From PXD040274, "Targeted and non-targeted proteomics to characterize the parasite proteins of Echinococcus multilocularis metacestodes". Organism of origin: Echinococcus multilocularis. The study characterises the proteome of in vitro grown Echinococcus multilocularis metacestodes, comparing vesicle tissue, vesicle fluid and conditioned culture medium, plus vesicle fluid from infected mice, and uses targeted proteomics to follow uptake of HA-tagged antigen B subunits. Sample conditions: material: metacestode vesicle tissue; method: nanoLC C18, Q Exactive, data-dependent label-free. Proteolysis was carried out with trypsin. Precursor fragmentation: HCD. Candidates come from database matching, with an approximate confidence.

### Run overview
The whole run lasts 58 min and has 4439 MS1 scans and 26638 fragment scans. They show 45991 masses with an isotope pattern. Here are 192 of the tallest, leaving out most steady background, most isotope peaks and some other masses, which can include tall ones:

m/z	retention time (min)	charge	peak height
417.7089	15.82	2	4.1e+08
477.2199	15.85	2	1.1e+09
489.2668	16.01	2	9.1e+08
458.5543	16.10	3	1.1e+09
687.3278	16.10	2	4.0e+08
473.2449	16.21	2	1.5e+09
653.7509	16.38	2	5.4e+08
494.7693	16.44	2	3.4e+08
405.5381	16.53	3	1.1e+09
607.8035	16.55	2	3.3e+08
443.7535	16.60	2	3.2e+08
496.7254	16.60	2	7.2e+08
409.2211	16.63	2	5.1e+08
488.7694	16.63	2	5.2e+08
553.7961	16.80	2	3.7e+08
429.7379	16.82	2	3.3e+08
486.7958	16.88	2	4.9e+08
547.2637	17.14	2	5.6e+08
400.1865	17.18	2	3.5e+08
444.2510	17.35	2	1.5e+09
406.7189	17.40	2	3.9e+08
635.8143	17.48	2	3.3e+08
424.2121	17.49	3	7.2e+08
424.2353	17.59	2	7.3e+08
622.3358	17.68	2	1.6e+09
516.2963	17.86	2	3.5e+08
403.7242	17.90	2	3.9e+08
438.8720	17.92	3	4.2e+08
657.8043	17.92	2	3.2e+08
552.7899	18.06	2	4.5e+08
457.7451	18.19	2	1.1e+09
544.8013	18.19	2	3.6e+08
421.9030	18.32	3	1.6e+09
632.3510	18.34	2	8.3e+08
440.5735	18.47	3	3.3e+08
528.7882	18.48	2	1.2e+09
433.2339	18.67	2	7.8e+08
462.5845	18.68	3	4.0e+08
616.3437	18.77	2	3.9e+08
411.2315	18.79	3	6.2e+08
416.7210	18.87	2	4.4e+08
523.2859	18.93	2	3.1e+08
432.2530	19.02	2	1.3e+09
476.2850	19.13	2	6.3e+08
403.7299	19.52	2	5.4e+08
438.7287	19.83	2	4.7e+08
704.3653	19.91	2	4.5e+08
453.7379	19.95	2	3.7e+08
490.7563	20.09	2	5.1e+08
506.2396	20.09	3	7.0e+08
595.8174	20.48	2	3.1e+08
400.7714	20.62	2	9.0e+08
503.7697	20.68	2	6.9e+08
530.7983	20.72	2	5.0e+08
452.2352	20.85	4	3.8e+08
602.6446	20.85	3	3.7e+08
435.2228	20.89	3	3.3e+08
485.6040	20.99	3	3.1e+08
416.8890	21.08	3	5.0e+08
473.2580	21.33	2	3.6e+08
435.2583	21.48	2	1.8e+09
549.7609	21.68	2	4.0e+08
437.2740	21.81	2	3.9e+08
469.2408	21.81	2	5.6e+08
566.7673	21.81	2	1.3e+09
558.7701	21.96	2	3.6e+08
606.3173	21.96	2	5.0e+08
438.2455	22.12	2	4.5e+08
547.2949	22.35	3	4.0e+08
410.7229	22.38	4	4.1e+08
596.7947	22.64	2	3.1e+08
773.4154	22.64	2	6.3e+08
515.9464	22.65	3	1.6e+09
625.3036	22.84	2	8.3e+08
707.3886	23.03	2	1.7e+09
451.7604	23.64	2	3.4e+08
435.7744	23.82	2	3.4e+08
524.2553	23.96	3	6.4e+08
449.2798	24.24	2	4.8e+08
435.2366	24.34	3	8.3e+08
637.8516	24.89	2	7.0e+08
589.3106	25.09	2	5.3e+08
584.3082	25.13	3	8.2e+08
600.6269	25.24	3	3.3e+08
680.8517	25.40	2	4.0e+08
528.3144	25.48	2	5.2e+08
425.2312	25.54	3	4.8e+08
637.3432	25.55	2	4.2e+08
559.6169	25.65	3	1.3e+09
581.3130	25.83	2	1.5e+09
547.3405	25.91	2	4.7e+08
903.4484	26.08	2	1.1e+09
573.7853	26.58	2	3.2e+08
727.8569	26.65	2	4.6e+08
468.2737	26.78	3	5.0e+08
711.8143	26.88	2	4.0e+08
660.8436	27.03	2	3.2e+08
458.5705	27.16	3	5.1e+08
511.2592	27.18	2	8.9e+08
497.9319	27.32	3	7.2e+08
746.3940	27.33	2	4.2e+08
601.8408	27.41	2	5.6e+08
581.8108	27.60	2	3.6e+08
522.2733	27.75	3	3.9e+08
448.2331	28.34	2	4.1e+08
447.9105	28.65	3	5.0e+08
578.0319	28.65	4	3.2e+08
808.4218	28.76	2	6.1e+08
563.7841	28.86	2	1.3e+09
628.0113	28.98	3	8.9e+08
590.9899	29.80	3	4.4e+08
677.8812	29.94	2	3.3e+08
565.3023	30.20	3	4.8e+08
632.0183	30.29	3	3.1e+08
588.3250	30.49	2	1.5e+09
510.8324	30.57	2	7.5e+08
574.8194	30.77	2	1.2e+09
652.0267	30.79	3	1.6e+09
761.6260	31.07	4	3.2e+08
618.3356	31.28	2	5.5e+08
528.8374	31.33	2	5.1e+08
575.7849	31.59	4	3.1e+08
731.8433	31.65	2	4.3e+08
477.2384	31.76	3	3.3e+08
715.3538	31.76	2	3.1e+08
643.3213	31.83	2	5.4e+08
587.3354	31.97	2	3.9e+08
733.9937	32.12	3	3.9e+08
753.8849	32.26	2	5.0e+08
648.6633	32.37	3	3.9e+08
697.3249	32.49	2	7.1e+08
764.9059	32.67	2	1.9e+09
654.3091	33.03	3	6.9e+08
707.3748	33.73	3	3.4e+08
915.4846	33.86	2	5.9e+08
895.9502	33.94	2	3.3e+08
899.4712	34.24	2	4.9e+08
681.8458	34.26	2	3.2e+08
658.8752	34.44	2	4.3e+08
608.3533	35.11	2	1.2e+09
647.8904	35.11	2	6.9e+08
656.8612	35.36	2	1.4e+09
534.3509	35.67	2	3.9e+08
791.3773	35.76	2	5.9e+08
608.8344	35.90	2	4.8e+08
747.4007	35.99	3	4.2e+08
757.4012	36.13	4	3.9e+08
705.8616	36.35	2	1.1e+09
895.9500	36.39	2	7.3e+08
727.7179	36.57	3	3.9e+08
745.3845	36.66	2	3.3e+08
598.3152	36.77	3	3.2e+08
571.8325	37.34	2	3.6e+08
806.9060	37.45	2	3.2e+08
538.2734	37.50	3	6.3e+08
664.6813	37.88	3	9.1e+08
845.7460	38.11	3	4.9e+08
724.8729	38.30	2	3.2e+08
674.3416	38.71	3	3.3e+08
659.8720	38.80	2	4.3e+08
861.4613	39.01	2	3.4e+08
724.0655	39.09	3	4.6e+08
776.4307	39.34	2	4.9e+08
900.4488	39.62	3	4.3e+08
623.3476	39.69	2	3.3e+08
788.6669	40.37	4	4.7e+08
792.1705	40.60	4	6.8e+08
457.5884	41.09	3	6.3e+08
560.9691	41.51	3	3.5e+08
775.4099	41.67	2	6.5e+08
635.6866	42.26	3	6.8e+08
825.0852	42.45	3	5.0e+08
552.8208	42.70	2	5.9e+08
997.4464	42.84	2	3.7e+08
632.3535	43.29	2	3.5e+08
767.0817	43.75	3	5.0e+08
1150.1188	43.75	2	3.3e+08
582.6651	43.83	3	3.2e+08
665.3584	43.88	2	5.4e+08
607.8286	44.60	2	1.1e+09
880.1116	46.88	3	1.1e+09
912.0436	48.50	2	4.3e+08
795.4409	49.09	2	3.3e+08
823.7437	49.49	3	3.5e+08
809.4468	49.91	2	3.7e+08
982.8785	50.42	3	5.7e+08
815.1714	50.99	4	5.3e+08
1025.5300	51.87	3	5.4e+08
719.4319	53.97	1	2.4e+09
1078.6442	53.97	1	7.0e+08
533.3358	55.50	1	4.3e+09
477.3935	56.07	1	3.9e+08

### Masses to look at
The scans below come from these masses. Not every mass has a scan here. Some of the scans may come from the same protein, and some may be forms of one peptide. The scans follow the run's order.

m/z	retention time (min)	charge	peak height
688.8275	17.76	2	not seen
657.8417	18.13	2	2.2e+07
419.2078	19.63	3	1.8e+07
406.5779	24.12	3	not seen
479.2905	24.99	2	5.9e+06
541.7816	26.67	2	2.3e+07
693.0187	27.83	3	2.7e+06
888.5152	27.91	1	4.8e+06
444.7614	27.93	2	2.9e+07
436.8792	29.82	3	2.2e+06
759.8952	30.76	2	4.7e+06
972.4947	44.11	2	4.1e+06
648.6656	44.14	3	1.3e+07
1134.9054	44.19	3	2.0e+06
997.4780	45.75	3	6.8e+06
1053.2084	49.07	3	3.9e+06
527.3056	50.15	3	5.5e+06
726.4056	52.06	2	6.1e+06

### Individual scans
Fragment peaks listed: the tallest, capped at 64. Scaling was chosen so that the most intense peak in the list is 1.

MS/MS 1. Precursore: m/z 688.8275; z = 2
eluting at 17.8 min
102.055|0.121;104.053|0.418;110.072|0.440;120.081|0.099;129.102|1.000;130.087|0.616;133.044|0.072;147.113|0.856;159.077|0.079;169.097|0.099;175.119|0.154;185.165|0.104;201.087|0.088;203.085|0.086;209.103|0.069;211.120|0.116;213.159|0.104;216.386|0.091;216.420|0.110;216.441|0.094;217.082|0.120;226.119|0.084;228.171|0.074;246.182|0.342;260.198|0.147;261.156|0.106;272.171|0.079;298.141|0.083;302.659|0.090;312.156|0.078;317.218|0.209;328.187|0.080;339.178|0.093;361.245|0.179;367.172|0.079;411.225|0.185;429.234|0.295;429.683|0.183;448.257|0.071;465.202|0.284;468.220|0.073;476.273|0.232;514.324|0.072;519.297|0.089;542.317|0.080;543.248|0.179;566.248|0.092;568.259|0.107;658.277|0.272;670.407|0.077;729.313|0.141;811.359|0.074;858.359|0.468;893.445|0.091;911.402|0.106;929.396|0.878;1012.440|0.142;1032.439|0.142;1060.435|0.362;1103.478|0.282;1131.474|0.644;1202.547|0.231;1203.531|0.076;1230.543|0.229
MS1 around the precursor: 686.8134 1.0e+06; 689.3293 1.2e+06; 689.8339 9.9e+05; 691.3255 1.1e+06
Best match: ARAEDDAEAMAVK, almost certain
Source protein: Ubiquitin carboxyl-terminal hydrolase (A0A068Y7V6)
Ion assignments:
y1-18	129.10
b9	929.40
y1	147.11
b11	1131.47
y1-17	130.09
b8	858.36
M immonium	104.05
b10	1060.44
y2	246.18
b9^2+	465.20
a11	1103.48
b6	658.28
a12	1202.55
b12	1230.54
y3	317.22
b8^2+	429.68
b5	543.25
a10	1032.44
b7	729.31
E immonium	102.06
b2-17	211.12
y5	519.30
internal-AE	201.09
internal-AM	203.09
y2-18	228.17
y4	448.26
Likely also present: SAAHTVEDFC(cam)NK, 2+, precursor 689.81. Ions: b2 159.08, y2 261.16, b4 367.17, b5 468.22, y4 568.26, b8 811.36, y8 1012.44

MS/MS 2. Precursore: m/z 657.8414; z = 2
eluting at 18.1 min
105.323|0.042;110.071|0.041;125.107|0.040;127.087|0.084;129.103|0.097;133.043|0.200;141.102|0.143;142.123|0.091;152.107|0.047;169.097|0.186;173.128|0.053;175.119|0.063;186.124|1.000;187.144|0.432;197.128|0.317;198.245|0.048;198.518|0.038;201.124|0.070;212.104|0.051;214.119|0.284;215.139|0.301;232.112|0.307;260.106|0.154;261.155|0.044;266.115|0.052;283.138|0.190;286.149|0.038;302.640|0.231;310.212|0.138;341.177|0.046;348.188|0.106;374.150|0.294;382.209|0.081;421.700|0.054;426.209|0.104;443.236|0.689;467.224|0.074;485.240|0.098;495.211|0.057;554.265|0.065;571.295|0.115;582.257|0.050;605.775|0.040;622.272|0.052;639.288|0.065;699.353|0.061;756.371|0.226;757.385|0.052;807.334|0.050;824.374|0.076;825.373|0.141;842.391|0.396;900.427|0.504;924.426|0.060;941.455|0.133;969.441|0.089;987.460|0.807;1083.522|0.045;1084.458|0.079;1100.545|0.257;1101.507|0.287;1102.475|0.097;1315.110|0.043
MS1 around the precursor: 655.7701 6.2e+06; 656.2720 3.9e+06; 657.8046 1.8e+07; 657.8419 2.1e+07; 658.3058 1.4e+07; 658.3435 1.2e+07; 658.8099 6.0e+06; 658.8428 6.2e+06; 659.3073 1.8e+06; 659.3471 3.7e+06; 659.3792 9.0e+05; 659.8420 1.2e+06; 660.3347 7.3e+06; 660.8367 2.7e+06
Best match: LTLSGSGQQPNGR, almost certain
Source protein: WW domain binding protein 2 (EmuJ_000689500, A0A068YAR9)
Ion assignments:
y10	987.46
y4	443.24
y9	900.43
a2	187.14
b2-18	197.13
b2	215.14
y11	1100.55
y7	756.37
b3-18	310.21
y5	571.30
y4-17	426.21
y10-18	969.44
internal-LS	201.12
y5-17	554.27
y1	175.12
y6	699.35
internal-LS-28	173.13
internal-PN	212.10
Likely also present: NVC(cam)VWGNHSNK, 2+, precursor 657.80. Ions: b2 214.12, y2 261.16, y3 348.19, b3 374.15, y7 842.39, y8 941.46

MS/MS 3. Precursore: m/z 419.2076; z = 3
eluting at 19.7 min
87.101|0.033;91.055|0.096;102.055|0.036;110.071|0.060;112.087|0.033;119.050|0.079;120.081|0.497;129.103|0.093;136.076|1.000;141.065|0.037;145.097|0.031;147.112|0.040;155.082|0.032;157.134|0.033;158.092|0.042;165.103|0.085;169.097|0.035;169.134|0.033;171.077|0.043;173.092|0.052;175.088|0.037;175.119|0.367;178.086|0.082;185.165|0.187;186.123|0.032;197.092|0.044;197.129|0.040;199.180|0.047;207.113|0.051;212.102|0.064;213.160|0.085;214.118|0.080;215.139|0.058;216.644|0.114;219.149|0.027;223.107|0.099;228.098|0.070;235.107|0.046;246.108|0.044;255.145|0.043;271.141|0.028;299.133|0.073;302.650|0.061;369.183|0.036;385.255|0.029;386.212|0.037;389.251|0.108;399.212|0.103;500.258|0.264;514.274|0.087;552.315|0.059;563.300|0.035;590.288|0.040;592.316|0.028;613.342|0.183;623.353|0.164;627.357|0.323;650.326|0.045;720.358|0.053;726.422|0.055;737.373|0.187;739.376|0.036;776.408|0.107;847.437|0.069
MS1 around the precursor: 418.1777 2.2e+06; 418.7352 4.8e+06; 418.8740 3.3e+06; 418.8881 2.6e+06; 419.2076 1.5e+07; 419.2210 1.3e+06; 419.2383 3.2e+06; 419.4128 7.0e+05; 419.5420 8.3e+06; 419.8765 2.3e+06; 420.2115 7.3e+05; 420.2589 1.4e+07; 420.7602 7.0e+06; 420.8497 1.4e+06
Best match: YSGTAYLTSHR, almost certain
Source protein: WW domain binding protein 2 (EmuJ_000689500, A0A068YAR9)
Ion assignments:
Y immonium	136.08
y1	175.12
y4	500.26
y5	613.34
y6	776.41
y3	399.21
a2	223.11
internal-SGT-18	228.10
y7	847.44
H immonium	110.07
internal-SGT	246.11
y1-17	158.09
R-17 immonium	112.09

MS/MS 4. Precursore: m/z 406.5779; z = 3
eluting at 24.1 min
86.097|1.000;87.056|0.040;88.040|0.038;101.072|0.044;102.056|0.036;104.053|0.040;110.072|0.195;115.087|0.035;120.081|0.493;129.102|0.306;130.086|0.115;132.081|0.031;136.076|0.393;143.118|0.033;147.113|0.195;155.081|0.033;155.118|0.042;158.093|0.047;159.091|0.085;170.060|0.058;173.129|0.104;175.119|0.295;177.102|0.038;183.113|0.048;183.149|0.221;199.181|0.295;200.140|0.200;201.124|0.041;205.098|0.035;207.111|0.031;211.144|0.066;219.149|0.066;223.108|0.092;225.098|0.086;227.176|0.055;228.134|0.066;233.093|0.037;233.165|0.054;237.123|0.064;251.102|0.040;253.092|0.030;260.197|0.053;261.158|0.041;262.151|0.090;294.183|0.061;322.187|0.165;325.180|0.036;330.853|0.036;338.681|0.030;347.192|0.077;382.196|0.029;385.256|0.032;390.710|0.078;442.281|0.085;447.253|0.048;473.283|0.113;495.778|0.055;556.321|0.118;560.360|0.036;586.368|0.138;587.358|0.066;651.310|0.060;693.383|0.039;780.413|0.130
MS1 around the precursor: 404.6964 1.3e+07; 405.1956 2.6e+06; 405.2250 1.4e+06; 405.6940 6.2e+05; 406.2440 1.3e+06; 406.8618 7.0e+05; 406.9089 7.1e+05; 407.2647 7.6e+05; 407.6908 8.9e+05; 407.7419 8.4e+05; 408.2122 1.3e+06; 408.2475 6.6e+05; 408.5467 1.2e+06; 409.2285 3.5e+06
Best match: LLPLSHNGPIR via the M+1 peak, almost certain
Source protein: Cleavage stimulation factor 50 kDa subunit (EmuJ_000392300, A0A068Y2T9)
Ion assignments:
L/I immonium	86.10
y1	175.12
a2	199.18
H immonium	110.07
y7	780.41
y5	556.32
y4	442.28
y7^2+	390.71
y6^2+	347.19
y9^2+	495.78
b2	227.18
y8^2+	447.25
y1-17	158.09
N immonium	87.06
y6	693.38
y9^3+	330.85
y3	385.26
y6-17^2+	338.68
y7-17^2+	382.20

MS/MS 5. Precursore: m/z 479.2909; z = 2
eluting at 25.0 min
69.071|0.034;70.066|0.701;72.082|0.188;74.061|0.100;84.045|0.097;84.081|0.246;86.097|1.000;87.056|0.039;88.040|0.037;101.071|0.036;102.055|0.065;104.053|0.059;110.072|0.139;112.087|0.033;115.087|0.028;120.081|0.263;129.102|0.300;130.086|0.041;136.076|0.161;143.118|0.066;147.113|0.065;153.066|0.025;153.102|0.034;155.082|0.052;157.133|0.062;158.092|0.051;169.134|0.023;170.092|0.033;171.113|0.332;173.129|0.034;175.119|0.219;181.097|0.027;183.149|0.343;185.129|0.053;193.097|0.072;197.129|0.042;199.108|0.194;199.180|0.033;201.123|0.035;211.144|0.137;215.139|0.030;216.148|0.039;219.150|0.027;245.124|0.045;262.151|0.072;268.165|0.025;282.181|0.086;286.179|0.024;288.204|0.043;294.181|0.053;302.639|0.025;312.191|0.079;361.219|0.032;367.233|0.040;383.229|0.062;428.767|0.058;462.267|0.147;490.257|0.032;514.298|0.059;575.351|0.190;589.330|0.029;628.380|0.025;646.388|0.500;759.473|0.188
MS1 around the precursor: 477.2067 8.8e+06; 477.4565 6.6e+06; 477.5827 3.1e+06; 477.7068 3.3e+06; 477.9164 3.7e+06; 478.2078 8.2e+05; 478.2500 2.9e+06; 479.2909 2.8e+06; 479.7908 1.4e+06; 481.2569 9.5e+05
Best match: TPIALTVSR, almost certain
Source protein: Polyribonucleotide 5' hydroxyl kinase Clp1 (EmuJ_000118700, A0A087VYM0)
Ion assignments:
L/I immonium	86.10
P immonium	70.07
y6	646.39
internal-PI-28	183.15
a2	171.11
y1	175.12
b2	199.11
y5	575.35
V immonium	72.08
y7	759.47
y4	462.27
internal-PI	211.14
a1	74.06
internal-PIA	282.18
b3	312.19
y2	262.15
internal-IA-28	157.13
b4	383.23
y8^2+	428.77
b3-18	294.18
internal-IA	185.13
y1-17	158.09
y2-17	245.12
internal-LT-18	197.13
internal-TV	201.12
internal-TV-28	173.13
R-17 immonium	112.09
y3	361.22
internal-LT	215.14
b2-18	181.10
y6-18	628.38

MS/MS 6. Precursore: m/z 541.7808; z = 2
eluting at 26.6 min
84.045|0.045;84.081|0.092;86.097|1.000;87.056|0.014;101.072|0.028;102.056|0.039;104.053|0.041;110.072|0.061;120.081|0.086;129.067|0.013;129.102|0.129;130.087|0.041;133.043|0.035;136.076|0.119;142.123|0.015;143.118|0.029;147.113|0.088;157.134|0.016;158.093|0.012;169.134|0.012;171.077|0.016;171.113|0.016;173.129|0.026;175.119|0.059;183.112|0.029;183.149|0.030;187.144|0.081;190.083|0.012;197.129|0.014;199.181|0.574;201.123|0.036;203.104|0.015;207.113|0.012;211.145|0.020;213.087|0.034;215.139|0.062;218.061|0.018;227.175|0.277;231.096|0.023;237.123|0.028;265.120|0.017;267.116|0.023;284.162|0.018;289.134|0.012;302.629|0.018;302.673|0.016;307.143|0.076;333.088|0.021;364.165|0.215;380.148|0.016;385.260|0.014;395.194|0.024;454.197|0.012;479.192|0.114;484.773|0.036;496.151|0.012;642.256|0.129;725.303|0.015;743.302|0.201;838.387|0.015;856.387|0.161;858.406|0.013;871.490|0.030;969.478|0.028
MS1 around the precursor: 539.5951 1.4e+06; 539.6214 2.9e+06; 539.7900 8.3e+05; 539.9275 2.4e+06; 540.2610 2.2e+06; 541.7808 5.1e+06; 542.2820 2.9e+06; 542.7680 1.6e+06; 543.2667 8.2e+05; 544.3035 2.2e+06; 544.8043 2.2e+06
Best match: LLITYDGC(cam)K, almost certain
Source protein: WW domain binding protein 2 (EmuJ_000689500, A0A068YAR9)
Ion assignments:
L/I immonium	86.10
a2	199.18
b2	227.18
y3	364.17
y6	743.30
y7	856.39
y1-18	129.10
y5	642.26
Y immonium	136.08
y4	479.19
K-17 immonium	84.08
y1	147.11
internal-IT-28	187.14
y2	307.14
internal-IT	215.14
y1-17	130.09
C(cam) immonium	133.04
y8	969.48
internal-TY-28	237.12
y4-18^2+	231.10
internal-DGC(cam)	333.09
internal-GC(cam)	218.06
internal-TY	265.12
internal-TYD	380.15
internal-IT-18	197.13
y2-18	289.13
internal-YDGC(cam)	496.15

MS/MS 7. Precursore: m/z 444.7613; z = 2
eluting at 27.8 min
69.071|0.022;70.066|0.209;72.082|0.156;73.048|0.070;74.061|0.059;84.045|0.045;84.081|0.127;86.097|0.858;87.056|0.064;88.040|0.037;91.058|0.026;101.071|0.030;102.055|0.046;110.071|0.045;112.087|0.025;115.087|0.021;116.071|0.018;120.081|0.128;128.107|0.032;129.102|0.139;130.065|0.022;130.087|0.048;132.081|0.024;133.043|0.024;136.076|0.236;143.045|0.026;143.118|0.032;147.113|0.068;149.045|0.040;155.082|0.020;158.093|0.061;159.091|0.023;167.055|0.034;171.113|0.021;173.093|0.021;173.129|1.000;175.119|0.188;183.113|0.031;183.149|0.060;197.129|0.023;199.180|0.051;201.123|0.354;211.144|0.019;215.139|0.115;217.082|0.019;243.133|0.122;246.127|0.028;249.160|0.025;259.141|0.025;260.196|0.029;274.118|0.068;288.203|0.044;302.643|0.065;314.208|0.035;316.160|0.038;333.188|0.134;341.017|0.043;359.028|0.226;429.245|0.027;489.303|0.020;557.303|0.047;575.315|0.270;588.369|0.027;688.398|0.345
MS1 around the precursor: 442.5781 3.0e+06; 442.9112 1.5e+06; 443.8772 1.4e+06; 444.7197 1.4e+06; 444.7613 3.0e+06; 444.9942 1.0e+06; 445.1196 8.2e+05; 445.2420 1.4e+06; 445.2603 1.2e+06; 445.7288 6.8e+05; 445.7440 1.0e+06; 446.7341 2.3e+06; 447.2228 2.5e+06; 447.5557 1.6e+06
Best match: SLLELGTR, almost certain
Source protein: WW domain binding protein 2 (EmuJ_000689500, A0A068YAR9)
Ion assignments:
a2	173.13
L/I immonium	86.10
b2	201.12
y6	688.40
y5	575.32
y1	175.12
y3	333.19
internal-LE	243.13
internal-LE-28	215.14
y1-17	158.09
T immonium	74.06
y5-18	557.30
E immonium	102.06
E-18 immonium	84.05
y3-17	316.16
b3	314.21
internal-LG-28	143.12
b2-18	183.11
y4-17	429.25
R-17 immonium	112.09
y2-17	259.14
internal-LG	171.11

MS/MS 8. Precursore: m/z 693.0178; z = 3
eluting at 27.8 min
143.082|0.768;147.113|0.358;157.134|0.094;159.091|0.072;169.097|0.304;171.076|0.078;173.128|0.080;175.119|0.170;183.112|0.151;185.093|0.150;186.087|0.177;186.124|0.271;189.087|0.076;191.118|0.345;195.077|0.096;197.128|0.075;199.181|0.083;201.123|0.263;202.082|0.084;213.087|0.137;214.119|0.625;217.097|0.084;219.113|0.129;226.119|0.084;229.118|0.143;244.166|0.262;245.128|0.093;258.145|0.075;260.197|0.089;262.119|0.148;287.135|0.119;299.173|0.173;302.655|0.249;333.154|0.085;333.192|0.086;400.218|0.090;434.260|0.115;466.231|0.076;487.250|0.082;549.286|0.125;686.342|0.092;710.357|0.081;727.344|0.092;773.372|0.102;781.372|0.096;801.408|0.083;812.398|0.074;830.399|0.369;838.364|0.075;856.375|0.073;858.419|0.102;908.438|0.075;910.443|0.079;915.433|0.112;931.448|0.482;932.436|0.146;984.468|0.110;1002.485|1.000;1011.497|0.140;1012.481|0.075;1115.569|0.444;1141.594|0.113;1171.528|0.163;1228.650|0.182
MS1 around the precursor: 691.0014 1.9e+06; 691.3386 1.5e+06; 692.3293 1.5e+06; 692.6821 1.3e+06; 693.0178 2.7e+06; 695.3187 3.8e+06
Best match: AAAFNSTGQLIATGSHDSSIK via the M+1 peak, almost certain
Source protein: Cleavage stimulation factor 50 kDa subunit (EmuJ_000392300, A0A068Y2T9)
Ion assignments:
y10	1002.49
b2	143.08
b3	214.12
y9	931.45
y11	1115.57
y8	830.40
y1	147.11
internal-AF-28	191.12
a3	186.12
internal-SI	201.12
y12	1228.65
internal-GQ	186.09
internal-GQL	299.17
internal-SI-18	183.11
internal-FN	262.12
internal-AF	219.11
y5	549.29
internal-TGQ	287.14
y4	434.26
y10-18	984.47
y7	773.37
y6	686.34
internal-TGQL	400.22
y2	260.20
internal-AFN	333.15
internal-NS	202.08
y16^2+	801.41
internal-SI-28	173.13
internal-ST-18	171.08
internal-ST	189.09
y9^2+	466.23

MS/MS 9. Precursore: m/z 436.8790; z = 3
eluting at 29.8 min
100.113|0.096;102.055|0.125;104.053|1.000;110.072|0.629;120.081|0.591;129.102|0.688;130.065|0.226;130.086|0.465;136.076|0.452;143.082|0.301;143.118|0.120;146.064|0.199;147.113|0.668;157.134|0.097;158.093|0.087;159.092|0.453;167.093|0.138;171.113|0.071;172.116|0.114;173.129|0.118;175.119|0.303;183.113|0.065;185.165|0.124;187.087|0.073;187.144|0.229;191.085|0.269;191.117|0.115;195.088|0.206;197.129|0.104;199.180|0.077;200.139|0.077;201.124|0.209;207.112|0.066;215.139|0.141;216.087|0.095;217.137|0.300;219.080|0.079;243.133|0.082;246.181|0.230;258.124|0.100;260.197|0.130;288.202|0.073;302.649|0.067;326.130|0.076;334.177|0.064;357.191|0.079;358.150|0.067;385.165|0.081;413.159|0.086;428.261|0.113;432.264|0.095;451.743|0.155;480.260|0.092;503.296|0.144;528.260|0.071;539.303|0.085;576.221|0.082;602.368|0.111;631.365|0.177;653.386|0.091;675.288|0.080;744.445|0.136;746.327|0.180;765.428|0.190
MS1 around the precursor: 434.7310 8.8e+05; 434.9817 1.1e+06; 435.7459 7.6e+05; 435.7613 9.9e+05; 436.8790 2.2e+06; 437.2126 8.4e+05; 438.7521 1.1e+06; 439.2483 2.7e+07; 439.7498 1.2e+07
Best match: MSMGHYVAWVK, almost certain
Source protein: Ubiquitin carboxyl-terminal hydrolase (A0A068Y7V6)
Ion assignments:
M immonium	104.05
y1-18	129.10
y1	147.11
H immonium	110.07
y1-17	130.09
W immonium	159.09
Y immonium	136.08
a2	191.09
y2	246.18
internal-GH	195.09
y6	765.43
y7^2+	451.74
y4	503.30
internal-GH-28	167.09
internal-VA-28	143.12
y5	602.37
internal-AW	258.12
y3	432.26
y8^2+	480.26
internal-SMGH	413.16
internal-VAW	357.19
b2	219.08
internal-MGH	326.13
internal-VA	171.11
internal-GHY	358.15
internal-YVA	334.18

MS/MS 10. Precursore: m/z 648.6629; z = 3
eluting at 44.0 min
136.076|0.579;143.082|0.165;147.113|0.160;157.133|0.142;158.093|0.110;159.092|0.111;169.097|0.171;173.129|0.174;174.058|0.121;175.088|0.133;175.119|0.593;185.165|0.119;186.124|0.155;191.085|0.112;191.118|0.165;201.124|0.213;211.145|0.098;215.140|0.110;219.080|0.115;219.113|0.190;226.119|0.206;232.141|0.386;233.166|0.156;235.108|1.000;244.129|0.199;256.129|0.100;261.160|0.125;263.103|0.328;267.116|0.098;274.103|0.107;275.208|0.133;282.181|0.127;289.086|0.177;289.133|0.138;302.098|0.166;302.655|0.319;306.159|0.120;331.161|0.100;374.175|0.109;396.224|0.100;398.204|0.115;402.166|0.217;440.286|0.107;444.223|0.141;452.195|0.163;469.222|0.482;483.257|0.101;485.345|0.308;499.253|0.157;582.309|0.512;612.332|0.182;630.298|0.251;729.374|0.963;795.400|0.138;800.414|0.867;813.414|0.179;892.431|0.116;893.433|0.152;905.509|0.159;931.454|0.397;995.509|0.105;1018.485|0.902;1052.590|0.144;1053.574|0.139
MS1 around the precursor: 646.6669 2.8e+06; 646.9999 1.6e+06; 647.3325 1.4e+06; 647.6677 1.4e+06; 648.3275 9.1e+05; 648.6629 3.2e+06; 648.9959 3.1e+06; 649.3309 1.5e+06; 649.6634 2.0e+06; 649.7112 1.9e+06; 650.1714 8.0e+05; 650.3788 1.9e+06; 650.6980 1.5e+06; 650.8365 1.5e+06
Best match: DKSPALNSLSMAFIYMR, almost certain
Source protein: WW domain binding protein 2 (EmuJ_000689500, A0A068YAR9)
Ion assignments:
y5	729.37
y8	1018.49
y6	800.41
y1	175.12
Y immonium	136.08
y4	582.31
y3	469.22
y7	931.45
internal-SL	201.12
b2-18	226.12
b2	244.13
internal-AF	219.11
b6	612.33
b8	813.41
internal-SL-28	173.13
internal-PA	169.10
internal-AF-28	191.12
y3-17	452.20
b5	499.25
internal-FI-28	233.17
b8-18	795.40
y2-17	289.13
internal-PAL	282.18
internal-FI	261.16
y2	306.16
b8-18^2+	398.20
internal-SM	219.08
internal-SM-28	191.09
y1-17	158.09
b10-18	995.51
internal-PALNS	483.26
b3	331.16
internal-PALN	396.22
internal-SPA	256.13

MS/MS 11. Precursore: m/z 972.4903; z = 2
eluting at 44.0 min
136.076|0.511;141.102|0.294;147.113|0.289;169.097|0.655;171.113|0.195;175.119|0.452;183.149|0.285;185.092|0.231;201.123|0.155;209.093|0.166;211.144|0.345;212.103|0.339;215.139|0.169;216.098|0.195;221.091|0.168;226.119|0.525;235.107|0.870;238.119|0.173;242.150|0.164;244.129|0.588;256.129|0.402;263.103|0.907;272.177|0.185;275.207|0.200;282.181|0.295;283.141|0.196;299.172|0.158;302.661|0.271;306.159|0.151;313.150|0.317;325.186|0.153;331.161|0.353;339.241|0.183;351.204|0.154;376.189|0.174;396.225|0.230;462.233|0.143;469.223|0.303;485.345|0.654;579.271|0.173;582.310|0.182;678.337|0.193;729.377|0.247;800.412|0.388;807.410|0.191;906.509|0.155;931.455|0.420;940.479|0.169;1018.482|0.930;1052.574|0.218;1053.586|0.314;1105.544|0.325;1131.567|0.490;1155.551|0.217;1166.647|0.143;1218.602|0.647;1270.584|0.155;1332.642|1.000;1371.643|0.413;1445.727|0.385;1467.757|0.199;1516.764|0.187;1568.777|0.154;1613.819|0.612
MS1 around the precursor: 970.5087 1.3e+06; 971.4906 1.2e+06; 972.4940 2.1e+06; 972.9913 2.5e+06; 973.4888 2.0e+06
The same neutral mass as scan 10, at another charge and at about the same time. Shared peaks include scan 10's y1, y2, y3, y4, y5, y6, y7 and y8.
Best match: DKSPALNSLSMAFIYMR, almost certain
Source protein: WW domain binding protein 2 (EmuJ_000689500, A0A068YAR9)
Ion assignments:
y11	1332.64
y8	1018.48
internal-PA	169.10
y10	1218.60
y14	1613.82
b2	244.13
b2-18	226.12
Y immonium	136.08
y9	1131.57
y1	175.12
y7	931.46
internal-SPA	256.13
y6	800.41
y12	1445.73
b3	331.16
b3-18	313.15
y3	469.22
internal-PAL	282.18
internal-PA-28	141.10
y5	729.38
internal-SP	185.09
internal-PALN	396.23
y14^2+	807.41
y13	1516.76
y4	582.31
internal-SPA-18	238.12
internal-ALN	299.17
internal-SL	201.12
y2	306.16

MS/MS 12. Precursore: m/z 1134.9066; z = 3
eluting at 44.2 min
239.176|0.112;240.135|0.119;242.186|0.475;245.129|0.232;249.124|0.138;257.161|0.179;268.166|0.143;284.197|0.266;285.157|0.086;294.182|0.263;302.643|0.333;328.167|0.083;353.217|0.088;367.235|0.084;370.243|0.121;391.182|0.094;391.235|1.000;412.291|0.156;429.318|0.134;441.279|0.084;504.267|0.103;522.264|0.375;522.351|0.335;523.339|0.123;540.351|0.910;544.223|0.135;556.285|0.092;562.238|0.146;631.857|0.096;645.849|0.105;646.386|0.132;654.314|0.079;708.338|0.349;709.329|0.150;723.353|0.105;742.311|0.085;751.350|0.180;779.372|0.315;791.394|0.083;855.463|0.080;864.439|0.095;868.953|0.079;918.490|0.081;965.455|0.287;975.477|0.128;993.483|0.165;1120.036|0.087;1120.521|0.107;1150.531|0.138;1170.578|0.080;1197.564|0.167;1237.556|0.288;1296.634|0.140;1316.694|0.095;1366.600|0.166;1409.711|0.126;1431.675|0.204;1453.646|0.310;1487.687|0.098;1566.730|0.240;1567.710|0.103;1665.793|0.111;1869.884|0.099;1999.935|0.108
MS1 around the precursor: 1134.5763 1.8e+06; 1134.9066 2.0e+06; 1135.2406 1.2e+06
Best match: VAIKQPTFGPNHIEGFVLSESGQWAGEMPFK via the M+1 peak, almost certain
Source protein: WW domain binding protein 2 (EmuJ_000689500, A0A068YAR9)
Ion assignments:
y3	391.24
b5	540.35
internal-IK	242.19
y4	522.26
y6	708.34
y7	779.37
y13	1453.65
y11	1237.56
y8	965.46
b3	284.20
y2	294.18
y14	1566.73
internal-PF	245.13
y26^2+	1431.68
internal-KQ	257.16
y12	1366.60
b4	412.29
y10	1150.53
internal-TF	249.12
internal-IKQ	370.24
y15	1665.79
b12^2+	645.85
y17	1869.88
internal-AIKQ	441.28
b17^2+	918.49
b16^2+	868.95

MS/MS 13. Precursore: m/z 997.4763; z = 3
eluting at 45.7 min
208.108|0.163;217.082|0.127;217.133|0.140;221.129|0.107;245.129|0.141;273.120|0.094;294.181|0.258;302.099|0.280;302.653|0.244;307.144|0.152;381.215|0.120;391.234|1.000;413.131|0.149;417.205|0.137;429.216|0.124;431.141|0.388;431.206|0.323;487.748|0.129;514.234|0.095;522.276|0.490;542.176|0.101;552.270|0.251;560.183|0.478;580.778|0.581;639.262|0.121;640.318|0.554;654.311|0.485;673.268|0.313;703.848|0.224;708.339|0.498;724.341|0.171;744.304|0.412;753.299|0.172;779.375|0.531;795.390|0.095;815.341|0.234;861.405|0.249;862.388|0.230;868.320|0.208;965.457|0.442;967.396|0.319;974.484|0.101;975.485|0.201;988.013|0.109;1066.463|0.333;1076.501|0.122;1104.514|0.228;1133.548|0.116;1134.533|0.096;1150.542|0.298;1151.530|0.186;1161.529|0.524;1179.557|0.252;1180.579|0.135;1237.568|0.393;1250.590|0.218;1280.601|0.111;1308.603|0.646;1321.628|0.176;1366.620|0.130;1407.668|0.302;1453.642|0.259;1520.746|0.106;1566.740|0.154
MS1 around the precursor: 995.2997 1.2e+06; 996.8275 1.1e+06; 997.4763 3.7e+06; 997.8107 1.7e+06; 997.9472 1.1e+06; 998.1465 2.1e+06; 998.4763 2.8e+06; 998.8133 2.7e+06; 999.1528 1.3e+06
Best match: QPTFGPNHIEGFVLSESGQWAGEMPFK, highly likely
Source protein: WW domain binding protein 2 (EmuJ_000689500, A0A068YAR9)
Ion assignments:
y3	391.23
b12-17	1308.60
b11-18^2+	580.78
y7	779.38
b11-17	1161.53
y6	708.34
y4	522.28
b12-18^2+	654.31
y8	965.46
y11	1237.57
b8-18^2+	431.21
b13-17	1407.67
y10	1150.54
y13	1453.64
y2	294.18
b10-18^2+	552.27
b8-18	861.41
b8-17	862.39
b10-17	1104.51
b13-18^2+	703.85
y23-17^2+	1250.59
b7-18	724.34
b2-18	208.11
y14	1566.74
internal-PF	245.13
internal-PF-28	217.13
y12	1366.62
b9-18^2+	487.75
internal-SE	217.08
b14-17	1520.75
b9-18	974.48
b5-17	514.23
internal-SGQ	273.12

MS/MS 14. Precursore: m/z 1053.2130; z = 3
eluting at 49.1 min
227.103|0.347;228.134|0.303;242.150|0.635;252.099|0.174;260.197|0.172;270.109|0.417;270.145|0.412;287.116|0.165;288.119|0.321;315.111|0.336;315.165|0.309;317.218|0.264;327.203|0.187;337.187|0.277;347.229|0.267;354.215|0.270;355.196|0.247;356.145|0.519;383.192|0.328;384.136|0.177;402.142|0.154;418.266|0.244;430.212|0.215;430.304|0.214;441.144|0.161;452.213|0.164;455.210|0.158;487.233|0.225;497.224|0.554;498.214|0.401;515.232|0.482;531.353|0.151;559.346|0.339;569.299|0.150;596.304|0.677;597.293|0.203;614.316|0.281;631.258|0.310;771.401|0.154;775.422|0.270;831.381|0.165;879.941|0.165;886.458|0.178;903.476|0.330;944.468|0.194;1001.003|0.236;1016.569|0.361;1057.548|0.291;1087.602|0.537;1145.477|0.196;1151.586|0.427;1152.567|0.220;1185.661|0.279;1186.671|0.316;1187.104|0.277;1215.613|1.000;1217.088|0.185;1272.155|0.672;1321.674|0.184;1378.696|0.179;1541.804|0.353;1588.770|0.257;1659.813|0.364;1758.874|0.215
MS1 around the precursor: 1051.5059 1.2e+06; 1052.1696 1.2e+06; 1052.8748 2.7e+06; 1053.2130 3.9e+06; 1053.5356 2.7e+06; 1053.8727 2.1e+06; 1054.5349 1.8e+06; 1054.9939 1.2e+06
Best match: EASLNVLGAGMLLEVANC(cam)EGGQRLDELGLK via the M+1 peak, almost certain
Source protein: Adenine phosphoribosyltransferase (EmuJ_000069100, A0A087VXC3)
Ion assignments:
y23^2+	1215.61
b6-18	596.30
y24^2+	1272.16
internal-LGA	242.15
y21^2+	1151.59
b3-18	270.11
b5-17	498.21
y15	1659.81
y5	559.35
b4-18	383.19
b3	288.12
y11 isotope	1186.67
internal-SLN	315.17
internal-LN	228.13
y19^2+	1057.55
b6	614.32
y11	1185.66
y22^2+	1187.10
y3	317.22
y14	1588.77
y18^2+	1001.00
y16	1758.87
y4	430.30
b6-17	597.29
y17^2+	944.47
internal-LNV	327.20
y25^2+	1321.67
y26^2+	1378.70
y2	260.20
y16^2+	879.94

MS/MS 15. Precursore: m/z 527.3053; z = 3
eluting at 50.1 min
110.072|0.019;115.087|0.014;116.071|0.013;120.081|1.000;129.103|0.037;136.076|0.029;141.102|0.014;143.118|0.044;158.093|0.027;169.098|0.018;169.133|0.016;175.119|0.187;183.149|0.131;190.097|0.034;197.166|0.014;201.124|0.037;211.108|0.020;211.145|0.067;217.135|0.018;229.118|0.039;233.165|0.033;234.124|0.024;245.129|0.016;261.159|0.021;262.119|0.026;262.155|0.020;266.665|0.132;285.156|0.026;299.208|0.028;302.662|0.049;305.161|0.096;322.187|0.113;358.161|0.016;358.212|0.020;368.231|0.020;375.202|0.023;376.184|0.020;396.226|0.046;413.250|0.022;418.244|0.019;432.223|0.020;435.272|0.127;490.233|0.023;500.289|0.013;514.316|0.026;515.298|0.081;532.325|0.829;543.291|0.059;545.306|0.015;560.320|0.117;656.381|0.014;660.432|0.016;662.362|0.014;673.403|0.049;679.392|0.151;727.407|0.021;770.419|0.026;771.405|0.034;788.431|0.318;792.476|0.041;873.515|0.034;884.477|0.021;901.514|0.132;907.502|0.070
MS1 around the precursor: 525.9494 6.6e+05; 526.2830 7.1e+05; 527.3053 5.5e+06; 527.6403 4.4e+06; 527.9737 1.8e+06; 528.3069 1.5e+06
Best match: KGINFLDIFPIFR, almost certain
Source protein: Adenine phosphoribosyltransferase (EmuJ_000069100, A0A087VXC3)
Ion assignments:
F immonium	120.08
y4	532.33
b7	788.43
y1	175.12
y5	679.39
y4^2+	266.67
b8	901.51
internal-PI-28	183.15
y3	435.27
b5	560.32
y2	322.19
y2-17	305.16
y4-17	515.30
y7	907.50
internal-PI	211.15
b5-17	543.29
b6	673.40
b4-17	396.23
y6	792.48
internal-LD	229.12
internal-LD-28	201.12
b7-17	771.41
a8	873.52
internal-FL-28	233.17
b3	299.21
y1-17	158.09
internal-GIN	285.16
y4-18	514.32
internal-NF	262.12
b7-18	770.42
internal-NF-28	234.12
internal-INF	375.20
internal-NFLD	490.23
b4	413.25
internal-FL	261.16
internal-FLD	376.18
internal-GINF	432.22
internal-IFP	358.21
y3-17	418.24
internal-FP-28	217.14
b2-17	169.10
internal-FP	245.13
b6-17	656.38
y5-17	662.36
b3-18^2+	141.10

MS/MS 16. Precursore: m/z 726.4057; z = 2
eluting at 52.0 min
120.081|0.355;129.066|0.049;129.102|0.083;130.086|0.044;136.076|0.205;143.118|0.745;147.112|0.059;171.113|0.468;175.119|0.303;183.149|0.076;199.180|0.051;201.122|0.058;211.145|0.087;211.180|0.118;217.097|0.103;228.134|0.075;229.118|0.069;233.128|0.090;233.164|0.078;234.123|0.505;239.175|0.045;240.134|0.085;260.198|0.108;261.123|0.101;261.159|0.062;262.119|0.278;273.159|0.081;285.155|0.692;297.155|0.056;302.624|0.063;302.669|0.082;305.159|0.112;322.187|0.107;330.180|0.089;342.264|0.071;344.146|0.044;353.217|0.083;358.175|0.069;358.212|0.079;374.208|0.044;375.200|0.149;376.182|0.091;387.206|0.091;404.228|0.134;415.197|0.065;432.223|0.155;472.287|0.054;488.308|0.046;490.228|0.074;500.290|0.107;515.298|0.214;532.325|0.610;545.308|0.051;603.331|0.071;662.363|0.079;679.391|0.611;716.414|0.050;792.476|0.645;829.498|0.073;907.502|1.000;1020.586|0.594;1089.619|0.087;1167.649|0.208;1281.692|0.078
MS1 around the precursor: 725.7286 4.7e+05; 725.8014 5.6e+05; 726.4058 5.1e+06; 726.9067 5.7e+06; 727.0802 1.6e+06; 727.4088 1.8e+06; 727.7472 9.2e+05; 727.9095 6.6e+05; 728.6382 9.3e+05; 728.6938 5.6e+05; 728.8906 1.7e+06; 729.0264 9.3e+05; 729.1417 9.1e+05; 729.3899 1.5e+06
Relative to scan 15, this peptide measures about 128.10 Da lighter. Shared peaks include scan 15's y1, y2, y4, y5, y6 and y7. Shifted by that mass: that scan's b3 to 171.11 (b2 here), b4 to 285.16 (b3 here), b5 to 432.22 (b4 here), b6 to 545.31 (b5 here).
Best match: GINFLDIFPIFR, almost certain
Source protein: Adenine phosphoribosyltransferase (EmuJ_000069100, A0A087VXC3)
Ion assignments:
y7	907.50
a2	143.12
b3	285.16
y6	792.48
y5	679.39
y4	532.33
y8	1020.59
internal-NF-28	234.12
b2	171.11
F immonium	120.08
y1	175.12
internal-NF	262.12
y4-17	515.30
y9	1167.65
b4	432.22
internal-INF	375.20
a4	404.23
y2-17	305.16
y2	322.19
internal-PI	211.15
y5-17	662.36
internal-IFP	358.21
y10	1281.69
internal-FL-28	233.16
internal-PI-28	183.15
internal-IN	228.13
internal-NFLD	490.23
internal-LD	229.12
b4-17	415.20
internal-FL	261.16
internal-LD-28	201.12
b5	545.31

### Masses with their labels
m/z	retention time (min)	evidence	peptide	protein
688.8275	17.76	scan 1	ARAEDDAEAMAVK	Ubiquitin carboxyl-terminal hydrolase (A0A068Y7V6)
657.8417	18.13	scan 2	LTLSGSGQQPNGR	WW domain binding protein 2 (A0A068YAR9)
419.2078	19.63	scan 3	YSGTAYLTSHR	WW domain binding protein 2 (A0A068YAR9)
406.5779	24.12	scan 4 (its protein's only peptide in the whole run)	LLPLSHNGPIR via the M+1 peak	Cleavage stimulation factor 50 kDa subunit (A0A068Y2T9) (rests on one peptide)
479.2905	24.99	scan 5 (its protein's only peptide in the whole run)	TPIALTVSR	Polyribonucleotide 5' hydroxyl kinase Clp1 (A0A087VYM0) (rests on one peptide)
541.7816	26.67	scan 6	LLITYDGC(cam)K	WW domain binding protein 2 (A0A068YAR9)
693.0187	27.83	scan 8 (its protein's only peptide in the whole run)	AAAFNSTGQLIATGSHDSSIK via the M+1 peak	Cleavage stimulation factor 50 kDa subunit (A0A068Y2T9) (rests on one peptide)
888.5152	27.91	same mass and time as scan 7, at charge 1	SLLELGTR	WW domain binding protein 2 (A0A068YAR9)
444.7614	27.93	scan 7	SLLELGTR	WW domain binding protein 2 (A0A068YAR9)
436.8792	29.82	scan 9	MSMGHYVAWVK	Ubiquitin carboxyl-terminal hydrolase (A0A068Y7V6)
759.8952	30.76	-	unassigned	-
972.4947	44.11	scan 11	DKSPALNSLSMAFIYMR	WW domain binding protein 2 (A0A068YAR9)
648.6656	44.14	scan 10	DKSPALNSLSMAFIYMR	WW domain binding protein 2 (A0A068YAR9)
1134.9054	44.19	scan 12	VAIKQPTFGPNHIEGFVLSESGQWAGEMPFK via the M+1 peak	WW domain binding protein 2 (A0A068YAR9)
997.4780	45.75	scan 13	QPTFGPNHIEGFVLSESGQWAGEMPFK	WW domain binding protein 2 (A0A068YAR9)
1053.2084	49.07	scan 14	EASLNVLGAGMLLEVANC(cam)EGGQRLDELGLK via the M+1 peak	Adenine phosphoribosyltransferase (A0A087VXC3)
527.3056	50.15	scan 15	KGINFLDIFPIFR	Adenine phosphoribosyltransferase (A0A087VXC3)
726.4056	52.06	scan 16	GINFLDIFPIFR	Adenine phosphoribosyltransferase (A0A087VXC3)

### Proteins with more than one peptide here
- Scans 1 and 9: 2 peptides of Ubiquitin carboxyl-terminal hydrolase (A0A068Y7V6). These scans cover residues 386-398 and 450-460 of its 518 residues.
- Scans 2, 3, 6, 7, 10, 11, 12 and 13: 7 peptides of WW domain binding protein 2 (EmuJ_000689500, A0A068YAR9). These scans cover residues 81-113, 120-136, 138-168 and 182-189 of its 323 residues.
- Scans 4 and 8: 2 peptides of Cleavage stimulation factor 50 kDa subunit (EmuJ_000392300, A0A068Y2T9). These scans cover residues 109-129 and 389-399 of its 429 residues.
- Scans 14, 15 and 16: 3 peptides of Adenine phosphoribosyltransferase (EmuJ_000069100, A0A087VXC3). These scans cover residues 22-34 and 148-177 of its 185 residues.